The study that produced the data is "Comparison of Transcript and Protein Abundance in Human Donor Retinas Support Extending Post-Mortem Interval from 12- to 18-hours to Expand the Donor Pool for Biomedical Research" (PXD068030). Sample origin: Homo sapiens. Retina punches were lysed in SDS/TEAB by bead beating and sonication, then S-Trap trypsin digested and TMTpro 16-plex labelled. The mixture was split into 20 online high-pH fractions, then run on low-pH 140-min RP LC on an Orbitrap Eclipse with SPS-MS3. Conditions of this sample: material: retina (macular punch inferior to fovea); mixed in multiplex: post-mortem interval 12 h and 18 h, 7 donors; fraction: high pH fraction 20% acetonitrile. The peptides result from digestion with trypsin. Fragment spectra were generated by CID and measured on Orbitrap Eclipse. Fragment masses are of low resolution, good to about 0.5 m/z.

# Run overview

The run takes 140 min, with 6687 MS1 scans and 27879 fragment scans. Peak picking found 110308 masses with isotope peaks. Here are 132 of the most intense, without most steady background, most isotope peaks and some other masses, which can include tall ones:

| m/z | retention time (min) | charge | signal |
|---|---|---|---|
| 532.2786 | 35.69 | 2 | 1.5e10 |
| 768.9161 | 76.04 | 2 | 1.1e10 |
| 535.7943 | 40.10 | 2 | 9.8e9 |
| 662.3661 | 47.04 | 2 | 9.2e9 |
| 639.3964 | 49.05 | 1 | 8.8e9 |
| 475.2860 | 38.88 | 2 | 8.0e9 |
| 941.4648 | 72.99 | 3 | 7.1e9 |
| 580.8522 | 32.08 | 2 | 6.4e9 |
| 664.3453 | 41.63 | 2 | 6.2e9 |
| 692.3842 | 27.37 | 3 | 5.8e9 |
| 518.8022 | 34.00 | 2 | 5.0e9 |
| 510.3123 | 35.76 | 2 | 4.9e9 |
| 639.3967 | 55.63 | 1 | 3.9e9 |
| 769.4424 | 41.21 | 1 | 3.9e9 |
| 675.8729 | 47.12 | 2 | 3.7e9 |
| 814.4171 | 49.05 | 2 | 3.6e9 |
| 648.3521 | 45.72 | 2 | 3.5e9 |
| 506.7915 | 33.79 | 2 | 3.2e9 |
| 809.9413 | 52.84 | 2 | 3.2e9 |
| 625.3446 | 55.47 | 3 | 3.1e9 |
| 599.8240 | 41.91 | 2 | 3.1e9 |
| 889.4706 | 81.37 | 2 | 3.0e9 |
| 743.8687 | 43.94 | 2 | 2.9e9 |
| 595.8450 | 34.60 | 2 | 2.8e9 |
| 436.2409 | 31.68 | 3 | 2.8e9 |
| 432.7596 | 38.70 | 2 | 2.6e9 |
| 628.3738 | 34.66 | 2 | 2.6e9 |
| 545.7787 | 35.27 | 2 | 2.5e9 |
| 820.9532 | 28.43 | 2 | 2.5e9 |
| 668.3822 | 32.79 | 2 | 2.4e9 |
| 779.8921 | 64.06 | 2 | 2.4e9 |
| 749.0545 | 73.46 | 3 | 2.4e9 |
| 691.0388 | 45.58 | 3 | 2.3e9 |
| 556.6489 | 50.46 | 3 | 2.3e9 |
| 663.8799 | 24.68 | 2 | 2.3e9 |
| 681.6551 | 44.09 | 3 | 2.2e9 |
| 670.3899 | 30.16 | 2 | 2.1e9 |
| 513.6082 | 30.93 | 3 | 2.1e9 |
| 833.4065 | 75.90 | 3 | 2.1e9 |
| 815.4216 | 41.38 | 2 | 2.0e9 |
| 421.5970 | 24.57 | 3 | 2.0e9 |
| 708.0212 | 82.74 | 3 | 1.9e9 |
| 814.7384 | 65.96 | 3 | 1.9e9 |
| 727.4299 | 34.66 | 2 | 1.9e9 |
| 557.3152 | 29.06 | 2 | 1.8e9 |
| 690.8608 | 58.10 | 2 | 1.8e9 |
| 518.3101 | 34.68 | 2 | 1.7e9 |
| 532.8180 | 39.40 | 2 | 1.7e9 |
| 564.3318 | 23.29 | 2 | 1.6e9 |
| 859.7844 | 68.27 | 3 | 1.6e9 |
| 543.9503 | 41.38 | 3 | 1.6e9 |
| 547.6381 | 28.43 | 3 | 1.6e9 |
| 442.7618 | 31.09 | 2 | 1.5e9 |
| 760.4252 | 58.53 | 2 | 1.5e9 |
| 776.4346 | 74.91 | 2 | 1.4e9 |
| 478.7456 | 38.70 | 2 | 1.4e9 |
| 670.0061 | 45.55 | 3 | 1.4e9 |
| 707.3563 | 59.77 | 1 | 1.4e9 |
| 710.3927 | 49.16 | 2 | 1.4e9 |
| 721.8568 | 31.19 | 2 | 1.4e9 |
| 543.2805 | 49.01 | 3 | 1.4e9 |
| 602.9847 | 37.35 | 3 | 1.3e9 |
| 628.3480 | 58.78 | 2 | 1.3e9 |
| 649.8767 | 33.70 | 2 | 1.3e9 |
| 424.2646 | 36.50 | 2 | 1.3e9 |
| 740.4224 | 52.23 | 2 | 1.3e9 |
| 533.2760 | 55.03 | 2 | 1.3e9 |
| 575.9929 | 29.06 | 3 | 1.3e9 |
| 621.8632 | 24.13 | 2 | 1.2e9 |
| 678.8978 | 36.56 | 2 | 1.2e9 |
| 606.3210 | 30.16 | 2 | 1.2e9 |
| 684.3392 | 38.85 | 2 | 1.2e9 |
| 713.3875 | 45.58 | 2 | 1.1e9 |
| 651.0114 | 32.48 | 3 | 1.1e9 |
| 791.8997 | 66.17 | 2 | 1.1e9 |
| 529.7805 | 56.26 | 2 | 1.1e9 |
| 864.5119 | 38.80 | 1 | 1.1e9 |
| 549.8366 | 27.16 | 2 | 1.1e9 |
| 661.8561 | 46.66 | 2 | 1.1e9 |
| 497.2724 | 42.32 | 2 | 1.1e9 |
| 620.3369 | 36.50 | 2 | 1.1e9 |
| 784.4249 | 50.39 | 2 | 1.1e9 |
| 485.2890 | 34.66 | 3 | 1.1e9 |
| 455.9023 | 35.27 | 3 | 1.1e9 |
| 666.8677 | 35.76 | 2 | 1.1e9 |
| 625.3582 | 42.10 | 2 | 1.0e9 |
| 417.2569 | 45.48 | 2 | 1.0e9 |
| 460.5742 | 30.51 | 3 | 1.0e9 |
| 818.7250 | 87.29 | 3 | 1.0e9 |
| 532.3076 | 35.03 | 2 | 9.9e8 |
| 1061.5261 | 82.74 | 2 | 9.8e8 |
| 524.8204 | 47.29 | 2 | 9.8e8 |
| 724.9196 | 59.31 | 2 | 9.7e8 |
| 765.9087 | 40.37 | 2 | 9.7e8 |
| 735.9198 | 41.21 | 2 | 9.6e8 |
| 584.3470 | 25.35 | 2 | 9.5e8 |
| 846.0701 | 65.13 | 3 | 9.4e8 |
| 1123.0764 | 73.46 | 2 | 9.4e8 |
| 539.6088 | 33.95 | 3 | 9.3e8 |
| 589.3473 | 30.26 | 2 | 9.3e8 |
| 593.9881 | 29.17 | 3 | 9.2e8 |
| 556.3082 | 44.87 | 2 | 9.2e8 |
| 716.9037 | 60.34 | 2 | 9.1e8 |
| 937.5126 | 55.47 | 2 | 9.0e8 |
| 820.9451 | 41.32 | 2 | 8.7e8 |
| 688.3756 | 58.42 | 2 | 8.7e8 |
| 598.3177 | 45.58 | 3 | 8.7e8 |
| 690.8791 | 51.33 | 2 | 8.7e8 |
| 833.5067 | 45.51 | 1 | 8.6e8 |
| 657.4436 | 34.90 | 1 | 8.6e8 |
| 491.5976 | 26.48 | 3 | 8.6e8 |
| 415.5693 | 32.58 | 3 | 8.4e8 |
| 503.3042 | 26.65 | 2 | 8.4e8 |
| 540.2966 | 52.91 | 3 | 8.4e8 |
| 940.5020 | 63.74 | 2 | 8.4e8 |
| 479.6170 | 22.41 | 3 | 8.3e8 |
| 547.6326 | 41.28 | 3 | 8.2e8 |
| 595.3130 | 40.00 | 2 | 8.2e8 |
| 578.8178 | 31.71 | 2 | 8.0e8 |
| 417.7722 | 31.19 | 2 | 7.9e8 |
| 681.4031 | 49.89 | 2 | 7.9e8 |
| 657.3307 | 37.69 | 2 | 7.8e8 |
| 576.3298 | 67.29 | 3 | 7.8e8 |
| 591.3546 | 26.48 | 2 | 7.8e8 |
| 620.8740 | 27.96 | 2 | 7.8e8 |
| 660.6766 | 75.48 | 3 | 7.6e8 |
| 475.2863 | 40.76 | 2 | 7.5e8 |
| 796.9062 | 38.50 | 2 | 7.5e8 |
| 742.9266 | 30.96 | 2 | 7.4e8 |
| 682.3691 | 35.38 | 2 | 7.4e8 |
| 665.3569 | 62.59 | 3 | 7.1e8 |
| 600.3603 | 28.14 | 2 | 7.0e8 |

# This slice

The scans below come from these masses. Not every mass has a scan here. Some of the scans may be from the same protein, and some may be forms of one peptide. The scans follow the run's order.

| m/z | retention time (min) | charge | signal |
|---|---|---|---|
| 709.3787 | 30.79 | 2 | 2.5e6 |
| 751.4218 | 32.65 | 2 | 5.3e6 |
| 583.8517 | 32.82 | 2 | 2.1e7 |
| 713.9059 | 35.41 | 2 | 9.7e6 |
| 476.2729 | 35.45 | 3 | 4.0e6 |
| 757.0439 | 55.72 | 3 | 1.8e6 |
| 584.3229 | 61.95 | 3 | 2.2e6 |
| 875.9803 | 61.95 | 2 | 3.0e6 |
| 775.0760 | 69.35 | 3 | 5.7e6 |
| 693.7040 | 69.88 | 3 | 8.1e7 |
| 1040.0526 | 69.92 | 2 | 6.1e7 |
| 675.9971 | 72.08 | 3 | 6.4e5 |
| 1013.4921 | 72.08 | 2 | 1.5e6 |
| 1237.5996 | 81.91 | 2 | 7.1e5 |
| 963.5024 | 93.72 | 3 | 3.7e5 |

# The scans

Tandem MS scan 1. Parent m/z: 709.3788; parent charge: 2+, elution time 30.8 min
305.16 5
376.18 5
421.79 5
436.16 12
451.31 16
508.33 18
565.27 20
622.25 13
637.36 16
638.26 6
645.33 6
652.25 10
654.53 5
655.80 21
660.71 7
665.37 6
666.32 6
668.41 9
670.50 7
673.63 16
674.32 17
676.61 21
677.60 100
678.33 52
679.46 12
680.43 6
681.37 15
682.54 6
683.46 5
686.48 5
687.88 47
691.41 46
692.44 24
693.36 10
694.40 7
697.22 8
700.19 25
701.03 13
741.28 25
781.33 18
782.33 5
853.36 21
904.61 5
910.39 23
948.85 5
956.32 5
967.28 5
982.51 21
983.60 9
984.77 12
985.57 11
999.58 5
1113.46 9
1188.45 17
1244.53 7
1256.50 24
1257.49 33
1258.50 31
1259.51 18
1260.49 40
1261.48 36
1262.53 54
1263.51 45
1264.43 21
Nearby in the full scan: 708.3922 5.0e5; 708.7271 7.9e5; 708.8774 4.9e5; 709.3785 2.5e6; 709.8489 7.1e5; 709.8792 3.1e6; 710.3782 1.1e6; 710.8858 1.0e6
Peak labels: 436.16 b1 | 451.31 y1 | 508.33 y2 | 565.27 b2 | 637.36 y3 | 638.26 y3 isotope | 652.25 b3 | 700.19 p-18^2 | 781.33 b4 | 782.33 b4 isotope | 853.36 y5 | 910.39 b5 | 967.28 b6 | 982.51 y6 | 983.60 y6 isotope
Top hit: [+304.2071]-MESEEGK[+304.2071]
Posterior probability: 90%
Source protein: Protein PML (PML, P29590)

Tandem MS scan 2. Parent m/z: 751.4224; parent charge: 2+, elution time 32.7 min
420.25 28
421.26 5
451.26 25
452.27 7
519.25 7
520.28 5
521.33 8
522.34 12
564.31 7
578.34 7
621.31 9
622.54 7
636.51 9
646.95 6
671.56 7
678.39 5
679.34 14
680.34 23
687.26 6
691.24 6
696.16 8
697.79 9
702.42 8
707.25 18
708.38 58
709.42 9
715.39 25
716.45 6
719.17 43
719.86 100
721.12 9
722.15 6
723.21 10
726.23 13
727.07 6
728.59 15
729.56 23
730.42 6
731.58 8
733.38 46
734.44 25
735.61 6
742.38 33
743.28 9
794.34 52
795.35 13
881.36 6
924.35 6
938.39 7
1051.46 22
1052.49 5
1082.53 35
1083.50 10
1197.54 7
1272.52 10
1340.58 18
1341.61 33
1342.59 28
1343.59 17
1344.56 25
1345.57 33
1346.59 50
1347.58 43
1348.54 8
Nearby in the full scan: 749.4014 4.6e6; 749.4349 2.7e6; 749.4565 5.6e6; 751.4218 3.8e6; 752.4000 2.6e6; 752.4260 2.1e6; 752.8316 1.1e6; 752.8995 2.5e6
Peak labels: 420.25 b1 | 421.26 b1 isotope | 451.26 y1 | 452.27 y1 isotope | 564.31 y2 | 578.34 b3 | 621.31 y3 | 679.34 b4 | 708.38 y4 | 709.42 y4 isotope | 742.38 p-18^2 | 794.34 b5 | 795.35 b5 isotope | 881.36 b6 | 924.35 y6 | 938.39 b7 | 1051.46 b8 | 1052.49 b8 isotope | 1082.53 y8 | 1083.50 y8 isotope
Top hit: [+304.2071]-DGTTDSGIK[+304.2071]
Posterior probability: 99%
Source protein: Pre-mRNA-splicing factor RBM22 (RBM22, Q9NW64)

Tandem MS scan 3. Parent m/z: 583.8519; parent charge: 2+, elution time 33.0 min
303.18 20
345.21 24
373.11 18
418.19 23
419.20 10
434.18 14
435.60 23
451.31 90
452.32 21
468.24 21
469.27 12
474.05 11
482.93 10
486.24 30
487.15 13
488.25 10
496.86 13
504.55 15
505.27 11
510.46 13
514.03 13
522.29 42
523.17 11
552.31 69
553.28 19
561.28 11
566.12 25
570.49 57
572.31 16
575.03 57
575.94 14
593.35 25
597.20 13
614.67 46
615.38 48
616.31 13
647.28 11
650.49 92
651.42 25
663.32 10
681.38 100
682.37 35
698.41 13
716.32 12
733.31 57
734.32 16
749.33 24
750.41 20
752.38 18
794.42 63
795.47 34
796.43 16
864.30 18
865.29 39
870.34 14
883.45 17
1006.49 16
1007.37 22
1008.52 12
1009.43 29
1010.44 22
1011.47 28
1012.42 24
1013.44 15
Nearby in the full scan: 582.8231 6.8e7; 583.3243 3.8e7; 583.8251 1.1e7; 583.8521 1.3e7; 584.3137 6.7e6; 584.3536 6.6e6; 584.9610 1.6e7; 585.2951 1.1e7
Peak labels: 373.11 b4 | 451.31 y1 | 452.32 y1 isotope | 468.24 b5-18 | 482.93 y6^2 | 486.24 b5 | 487.15 b5 isotope | 552.31 y2 | 553.28 y2 isotope | 575.03 p-18^2 | 597.20 b6-18 | 615.38 b6 | 616.31 b6 isotope | 663.32 y3-18 | 681.38 y3 | 682.37 y3 isotope | 698.41 b7-18 | 716.32 b7 | 794.42 y4 | 795.47 y4 isotope
Top hit: TTGIIETK[+304.2071]
Posterior probability: 99%
Source protein: Guanine nucleotide-binding protein G(t) subunit alpha-2 (GNAT2, P19087)

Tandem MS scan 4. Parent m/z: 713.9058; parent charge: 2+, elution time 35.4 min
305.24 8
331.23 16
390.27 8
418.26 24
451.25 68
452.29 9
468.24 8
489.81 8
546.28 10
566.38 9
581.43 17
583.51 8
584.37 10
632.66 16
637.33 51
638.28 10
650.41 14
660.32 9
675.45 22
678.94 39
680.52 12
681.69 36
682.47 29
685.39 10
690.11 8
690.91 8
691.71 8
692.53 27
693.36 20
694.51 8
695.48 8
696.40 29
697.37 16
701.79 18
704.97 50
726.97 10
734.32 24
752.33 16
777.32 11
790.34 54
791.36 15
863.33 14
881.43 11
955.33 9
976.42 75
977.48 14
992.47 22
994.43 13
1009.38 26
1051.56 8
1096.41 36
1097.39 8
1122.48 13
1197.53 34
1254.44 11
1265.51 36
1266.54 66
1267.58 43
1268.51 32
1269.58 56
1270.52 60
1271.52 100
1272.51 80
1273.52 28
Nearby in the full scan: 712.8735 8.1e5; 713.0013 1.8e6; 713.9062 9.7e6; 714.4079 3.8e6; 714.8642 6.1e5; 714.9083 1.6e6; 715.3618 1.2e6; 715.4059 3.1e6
Peak labels: 390.27 a1 | 418.26 b1 | 451.25 y1 | 452.29 y1 isotope | 546.28 b2 | 566.38 y2 | 637.33 y3 | 638.28 y3 isotope | 675.45 b3 | 704.97 p-18^2 | 734.32 y4-18 | 752.33 y4 | 790.34 b4 | 791.36 b4 isotope | 863.33 y5-18 | 881.43 y5 | 976.42 b6 | 977.48 b6 isotope | 992.47 y6-17 | 1009.38 y6
Top hit: [+304.2071]-LQEDADK[+304.2071]
Posterior probability: 99%
Source protein: Guanine nucleotide-binding protein G(t) subunit alpha-2 (GNAT2, P19087)

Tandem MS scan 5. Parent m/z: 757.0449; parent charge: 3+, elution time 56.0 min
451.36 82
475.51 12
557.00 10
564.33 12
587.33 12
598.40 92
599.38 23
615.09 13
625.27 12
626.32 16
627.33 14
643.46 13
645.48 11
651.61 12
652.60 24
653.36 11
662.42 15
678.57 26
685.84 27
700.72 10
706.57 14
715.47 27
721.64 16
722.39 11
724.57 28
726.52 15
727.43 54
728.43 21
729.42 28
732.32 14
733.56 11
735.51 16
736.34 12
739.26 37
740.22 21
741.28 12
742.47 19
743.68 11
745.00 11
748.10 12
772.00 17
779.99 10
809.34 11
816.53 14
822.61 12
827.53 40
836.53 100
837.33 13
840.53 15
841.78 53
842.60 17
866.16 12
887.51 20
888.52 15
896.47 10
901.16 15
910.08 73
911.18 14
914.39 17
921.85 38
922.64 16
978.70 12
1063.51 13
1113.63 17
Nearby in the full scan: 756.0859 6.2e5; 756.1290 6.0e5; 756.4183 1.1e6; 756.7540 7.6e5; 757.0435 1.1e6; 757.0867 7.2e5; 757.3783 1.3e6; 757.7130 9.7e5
Peak labels: 451.36 y1 | 598.40 y2 | 599.38 y2 isotope | 678.57 y8^2 | 715.47 b12^2 | 727.43 y3 | 728.43 y3 isotope | 772.00 b13^2 | 827.53 b7 or b14-18^2 | 836.53 b14^2 | 840.53 y4 | 896.47 b8-18 | 910.08 b15^2 | 914.39 b8
Top hit: IIHQDGYSPEEC[+57.0215]LEFK[+304.2071]
Posterior probability: 80%
Source protein: Guanine nucleotide-binding protein G(t) subunit alpha-2 (GNAT2, P19087), if the peptide is right

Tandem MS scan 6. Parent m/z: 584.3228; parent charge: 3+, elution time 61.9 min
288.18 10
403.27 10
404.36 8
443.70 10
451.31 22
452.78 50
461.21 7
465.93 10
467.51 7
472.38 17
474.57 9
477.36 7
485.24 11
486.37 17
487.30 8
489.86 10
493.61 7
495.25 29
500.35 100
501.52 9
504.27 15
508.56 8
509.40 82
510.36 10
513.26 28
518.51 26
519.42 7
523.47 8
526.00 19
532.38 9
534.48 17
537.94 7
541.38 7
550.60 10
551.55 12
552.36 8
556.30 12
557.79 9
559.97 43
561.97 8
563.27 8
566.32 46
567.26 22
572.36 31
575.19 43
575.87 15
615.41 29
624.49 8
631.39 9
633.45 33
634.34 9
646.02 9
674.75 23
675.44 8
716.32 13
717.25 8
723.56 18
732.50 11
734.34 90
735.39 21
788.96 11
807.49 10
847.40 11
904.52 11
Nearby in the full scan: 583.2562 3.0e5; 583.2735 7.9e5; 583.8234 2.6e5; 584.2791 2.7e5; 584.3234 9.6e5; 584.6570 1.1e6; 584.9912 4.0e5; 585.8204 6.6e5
Peak labels: 288.18 y2 | 403.27 y3 | 452.78 b7^2 | 461.21 b2 | 500.35 b8-18^2 or b3-18 | 504.27 y4 | 509.40 b8^2 | 518.51 b3 | 519.42 b3 isotope | 532.38 y9^2 | 559.97 b9^2 | 615.41 y5-18 or b10-18^2 | 624.49 b10^2 | 631.39 b4 | 633.45 y5 | 634.34 y5 isotope | 646.02 y12^2 | 674.75 y13^2 or b11^2 | 732.50 b12^2 | 734.34 y6 | 735.39 y6 isotope | 788.96 b13^2 | 847.40 y7 | 904.52 b7
Top hit: [+304.2071]-VGGLGDTITETDLR
Posterior probability: 99%
Source protein: Pre-mRNA-splicing factor RBM22 (RBM22, Q9NW64)

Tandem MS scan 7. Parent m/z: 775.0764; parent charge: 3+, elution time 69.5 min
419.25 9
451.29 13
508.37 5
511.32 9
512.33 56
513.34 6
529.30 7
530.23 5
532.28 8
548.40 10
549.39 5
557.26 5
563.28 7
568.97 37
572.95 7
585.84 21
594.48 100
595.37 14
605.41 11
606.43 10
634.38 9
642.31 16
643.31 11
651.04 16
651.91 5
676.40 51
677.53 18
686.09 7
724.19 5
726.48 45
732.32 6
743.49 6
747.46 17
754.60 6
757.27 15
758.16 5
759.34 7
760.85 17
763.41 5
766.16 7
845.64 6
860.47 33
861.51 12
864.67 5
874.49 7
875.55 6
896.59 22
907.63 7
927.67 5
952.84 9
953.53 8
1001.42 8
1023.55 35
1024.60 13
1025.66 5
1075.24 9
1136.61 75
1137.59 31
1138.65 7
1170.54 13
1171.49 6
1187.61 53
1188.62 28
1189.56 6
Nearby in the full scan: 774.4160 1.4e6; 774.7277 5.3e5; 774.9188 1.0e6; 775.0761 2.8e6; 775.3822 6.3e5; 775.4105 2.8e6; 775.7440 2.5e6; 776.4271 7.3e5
Peak labels: 419.25 y3 | 512.33 b6^2 | 532.28 y4 | 568.97 b7^2 | 594.48 y10^2 | 634.38 b3 | 651.04 y11^2 | 732.32 y12^2 | 845.64 y14^2 | 860.47 b5 | 861.51 b5 isotope | 874.49 y7 | 896.59 b13^2 | 1023.55 b6 | 1024.60 b6 isotope | 1075.24 b16^2 | 1136.61 b7 | 1137.59 b7 isotope | 1170.54 y10-17 | 1171.49 y10-17 isotope | 1187.61 y10 | 1188.62 y10 isotope
Top hit: [+304.2071]-ITDPEYLPSEQDVLR[+0.9840]SR
Posterior probability: 80%
Close rivals: [+304.2071]-ITDPEYLPSEQ[+0.9840]DVLRSR [5%]
Same sequence; the site is what is uncertain.
Source protein: Guanine nucleotide-binding protein G(t) subunit alpha-2 (GNAT2, P19087)

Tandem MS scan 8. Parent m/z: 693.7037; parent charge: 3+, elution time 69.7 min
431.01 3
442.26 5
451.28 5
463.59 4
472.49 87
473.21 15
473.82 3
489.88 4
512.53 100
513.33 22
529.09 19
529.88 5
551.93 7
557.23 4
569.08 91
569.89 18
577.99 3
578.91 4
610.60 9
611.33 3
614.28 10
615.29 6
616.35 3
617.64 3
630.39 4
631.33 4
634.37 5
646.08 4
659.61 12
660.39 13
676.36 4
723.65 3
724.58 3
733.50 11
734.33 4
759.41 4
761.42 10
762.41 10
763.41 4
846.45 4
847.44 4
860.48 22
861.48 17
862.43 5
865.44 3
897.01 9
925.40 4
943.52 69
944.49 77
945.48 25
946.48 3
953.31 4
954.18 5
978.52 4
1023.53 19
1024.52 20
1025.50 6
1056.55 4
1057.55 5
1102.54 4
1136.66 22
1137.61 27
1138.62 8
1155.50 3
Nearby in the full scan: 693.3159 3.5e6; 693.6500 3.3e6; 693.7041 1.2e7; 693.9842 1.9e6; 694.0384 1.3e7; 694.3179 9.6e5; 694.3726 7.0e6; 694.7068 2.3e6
Peak labels: 472.49 y8^2 | 512.53 b6^2 | 529.09 y9^2 | 569.08 b7^2 | 610.60 y10^2 | 630.39 y5 | 634.37 b3 | 759.41 y6 | 846.45 y7 | 860.48 b5 | 943.52 y8 | 1023.53 b6 | 1056.55 y9 | 1136.66 b7
Top hit: [+304.2071]-ITDPEYLPSEQDVLR
Posterior probability: 99%
Source protein: Guanine nucleotide-binding protein G(t) subunit alpha-2 (GNAT2, P19087)

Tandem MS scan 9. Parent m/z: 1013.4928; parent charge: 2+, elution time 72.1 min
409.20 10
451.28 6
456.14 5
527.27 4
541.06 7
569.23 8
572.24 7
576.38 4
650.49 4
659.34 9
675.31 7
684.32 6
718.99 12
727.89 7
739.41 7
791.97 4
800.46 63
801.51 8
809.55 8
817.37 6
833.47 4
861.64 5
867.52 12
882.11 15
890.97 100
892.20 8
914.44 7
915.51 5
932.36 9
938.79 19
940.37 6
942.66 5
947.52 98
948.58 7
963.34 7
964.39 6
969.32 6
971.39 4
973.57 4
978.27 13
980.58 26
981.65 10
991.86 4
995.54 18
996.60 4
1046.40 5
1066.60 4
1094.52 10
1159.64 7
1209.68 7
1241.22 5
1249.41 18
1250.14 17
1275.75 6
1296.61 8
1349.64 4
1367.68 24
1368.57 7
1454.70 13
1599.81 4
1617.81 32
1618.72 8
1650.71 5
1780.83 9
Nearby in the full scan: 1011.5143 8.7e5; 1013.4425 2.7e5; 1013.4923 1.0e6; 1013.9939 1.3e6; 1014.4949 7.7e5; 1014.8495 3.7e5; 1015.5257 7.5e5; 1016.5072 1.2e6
Peak labels: 409.20 y3 | 572.24 y4 | 576.38 b3 | 659.34 y5 | 739.41 b4 | 817.37 y7 | 867.52 b5 | 914.44 y8-18 | 915.51 y8-18 isotope | 932.36 y8 | 980.58 b6 | 981.65 b6 isotope | 1046.40 y9 | 1066.60 a7 | 1094.52 b7 | 1159.64 y10 | 1209.68 b8 | 1296.61 b9 | 1349.64 b10-18 | 1367.68 b10 | 1368.57 b10 isotope | 1454.70 b11 | 1599.81 b12-18 | 1617.81 b12 | 1618.72 b12 isotope | 1650.71 y14 | 1780.83 b13
Top hit: [+304.2071]-AAEYQLNDSASYYLN
Posterior probability: 99%
Source protein: Guanine nucleotide-binding protein G(t) subunit alpha-2 (GNAT2, P19087)

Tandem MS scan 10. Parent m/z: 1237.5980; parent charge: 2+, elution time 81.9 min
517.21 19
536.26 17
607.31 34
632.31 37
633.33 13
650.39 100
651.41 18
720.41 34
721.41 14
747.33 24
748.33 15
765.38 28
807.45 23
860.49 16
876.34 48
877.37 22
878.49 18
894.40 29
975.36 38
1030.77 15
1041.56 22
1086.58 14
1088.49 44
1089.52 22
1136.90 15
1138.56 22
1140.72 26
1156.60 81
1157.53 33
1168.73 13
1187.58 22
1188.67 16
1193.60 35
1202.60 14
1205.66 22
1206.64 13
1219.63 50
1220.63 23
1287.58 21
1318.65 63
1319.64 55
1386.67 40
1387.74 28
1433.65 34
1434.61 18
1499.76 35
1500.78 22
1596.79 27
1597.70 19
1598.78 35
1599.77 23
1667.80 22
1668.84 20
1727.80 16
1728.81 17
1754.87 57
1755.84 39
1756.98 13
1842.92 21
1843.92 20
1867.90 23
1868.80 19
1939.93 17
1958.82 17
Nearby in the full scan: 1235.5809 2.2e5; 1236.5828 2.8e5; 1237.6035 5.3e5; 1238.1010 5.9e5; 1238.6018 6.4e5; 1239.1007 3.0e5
Peak labels: 517.21 y4 | 536.26 b2 | 607.31 b3 | 632.31 y5 | 633.33 y5 isotope | 720.41 b4 | 721.41 b4 isotope | 747.33 y6 | 748.33 y6 isotope | 807.45 b5 | 860.49 b6-18 | 876.34 y7 | 877.37 y7 isotope | 878.49 b6 | 975.36 y8 | 1041.56 b7 | 1088.49 y9 | 1089.52 y9 isotope | 1138.56 b8-18 | 1156.60 b8 | 1157.53 b8 isotope | 1187.58 y10 | 1188.67 y10 isotope | 1287.58 b9 | 1318.65 y11 | 1319.64 y11 isotope | 1386.67 b10 | 1387.74 b10 isotope | 1433.65 y12 | 1434.61 y12 isotope | 1499.76 b11 | 1500.78 b11 isotope | 1596.79 y13 | 1597.70 y13 isotope | 1598.78 b12 | 1599.77 b12 isotope | 1667.80 y14 | 1668.84 y14 isotope | 1727.80 b13 | 1728.81 b13 isotope | 1754.87 y15 | 1755.84 y15 isotope | 1842.92 b14 | 1843.92 b14 isotope | 1867.90 y16 | 1868.80 y16 isotope | 1939.93 b15-18
Top hit: [+304.2071]-C[+57.0215]AALSAYDMVLVEDDEVNR
Posterior probability: 99%
Source protein: Guanine nucleotide-binding protein G(t) subunit alpha-2 (GNAT2, P19087)

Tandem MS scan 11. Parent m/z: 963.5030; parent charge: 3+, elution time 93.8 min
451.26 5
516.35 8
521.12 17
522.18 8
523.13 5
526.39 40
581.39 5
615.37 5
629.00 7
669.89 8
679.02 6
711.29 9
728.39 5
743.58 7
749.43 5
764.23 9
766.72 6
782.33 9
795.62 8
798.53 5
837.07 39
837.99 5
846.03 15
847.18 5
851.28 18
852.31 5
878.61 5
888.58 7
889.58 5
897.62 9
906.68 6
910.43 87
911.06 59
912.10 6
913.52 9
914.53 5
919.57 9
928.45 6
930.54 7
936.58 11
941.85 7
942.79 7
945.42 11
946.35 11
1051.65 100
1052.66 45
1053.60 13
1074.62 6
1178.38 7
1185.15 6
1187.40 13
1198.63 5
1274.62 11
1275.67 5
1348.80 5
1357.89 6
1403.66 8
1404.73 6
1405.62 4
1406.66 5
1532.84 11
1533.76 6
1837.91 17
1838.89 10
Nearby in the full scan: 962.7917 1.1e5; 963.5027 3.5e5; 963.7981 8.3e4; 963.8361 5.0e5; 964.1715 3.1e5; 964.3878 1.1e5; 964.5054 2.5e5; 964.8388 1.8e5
Peak labels: 516.35 y4 | 526.39 y9^2 | 615.37 y5 | 669.89 y12-18^2 | 679.02 y12^2 | 728.39 y6 | 743.58 y13^2 | 795.62 b12^2 | 837.07 b13-18^2 | 846.03 b13^2 | 888.58 b5 | 910.43 b14-18^2 | 919.57 b14^2 | 936.58 y8-18 | 1051.65 y9 | 1052.66 y9 isotope | 1074.62 b7 | 1187.40 b19^2 | 1198.63 y10 | 1274.62 b9 | 1275.67 b9 isotope | 1348.80 b22-18^2 | 1357.89 b22^2 | 1403.66 b10 | 1404.73 b10 isotope | 1532.84 b11 | 1533.76 b11 isotope | 1837.91 b14 | 1838.89 b14 isotope
Top hit: [+304.2071]-QLNN[+0.9840]LADSIEEGTM[+15.9949]PPELVEVIR
Posterior probability: 35%
Close rivals: [+304.2071]-QLN[+0.9840]NLADSIEEGTM[+15.9949]PPELVEVIR [35%]; [+304.2071]-Q[+0.9840]LNNLADSIEEGTM[+15.9949]PPELVEVIR [20%]
Same sequence; the site is what is uncertain.
Source protein: Guanine nucleotide-binding protein G(t) subunit alpha-2 (GNAT2, P19087)

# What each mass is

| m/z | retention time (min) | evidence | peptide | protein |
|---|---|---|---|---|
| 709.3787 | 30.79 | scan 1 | [+304.2071]-MESEEGK[+304.2071] | PML |
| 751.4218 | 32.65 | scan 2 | [+304.2071]-DGTTDSGIK[+304.2071] | RBM22 |
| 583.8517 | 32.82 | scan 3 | TTGIIETK[+304.2071] | GNAT2 |
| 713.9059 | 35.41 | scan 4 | [+304.2071]-LQEDADK[+304.2071] | GNAT2 |
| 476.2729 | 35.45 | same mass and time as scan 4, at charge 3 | [+304.2071]-LQEDADK[+304.2071] | GNAT2 |
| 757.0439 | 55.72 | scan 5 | IIHQDGYSPEEC[+57.0215]LEFK[+304.2071] (uncertain) | GNAT2, if the peptide is right |
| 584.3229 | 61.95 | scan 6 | [+304.2071]-VGGLGDTITETDLR | RBM22 |
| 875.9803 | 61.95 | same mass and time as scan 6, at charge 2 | [+304.2071]-VGGLGDTITETDLR | RBM22 |
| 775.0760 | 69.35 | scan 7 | [+304.2071]-ITDPEYLPSEQDVLR[+0.9840]SR (site uncertain) | GNAT2 |
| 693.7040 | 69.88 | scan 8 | [+304.2071]-ITDPEYLPSEQDVLR | GNAT2 |
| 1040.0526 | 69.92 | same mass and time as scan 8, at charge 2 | [+304.2071]-ITDPEYLPSEQDVLR | GNAT2 |
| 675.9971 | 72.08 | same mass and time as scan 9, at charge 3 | [+304.2071]-AAEYQLNDSASYYLN | GNAT2 |
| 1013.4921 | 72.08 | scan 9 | [+304.2071]-AAEYQLNDSASYYLN | GNAT2 |
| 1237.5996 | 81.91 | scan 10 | [+304.2071]-C[+57.0215]AALSAYDMVLVEDDEVNR | GNAT2 |
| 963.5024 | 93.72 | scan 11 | [+304.2071]-QLNN[+0.9840]LADSIEEGTM[+15.9949]PPELVEVIR (site uncertain) | GNAT2 |

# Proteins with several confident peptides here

- Scans 2 and 6: 2 peptides of Pre-mRNA-splicing factor RBM22 (RBM22, Q9NW64). These scans cover residues 236-249 and 316-324 of its 420 residues.
- Scans 3, 4, 7, 8, 9, 10 and 11: 7 peptides of Guanine nucleotide-binding protein G(t) subunit alpha-2 (GNAT2, P19087). These scans cover residues 23-29, 106-128, 143-157, 162-178, 181-188 and 224-242 of its 354 residues. Scan 5 may belong here too.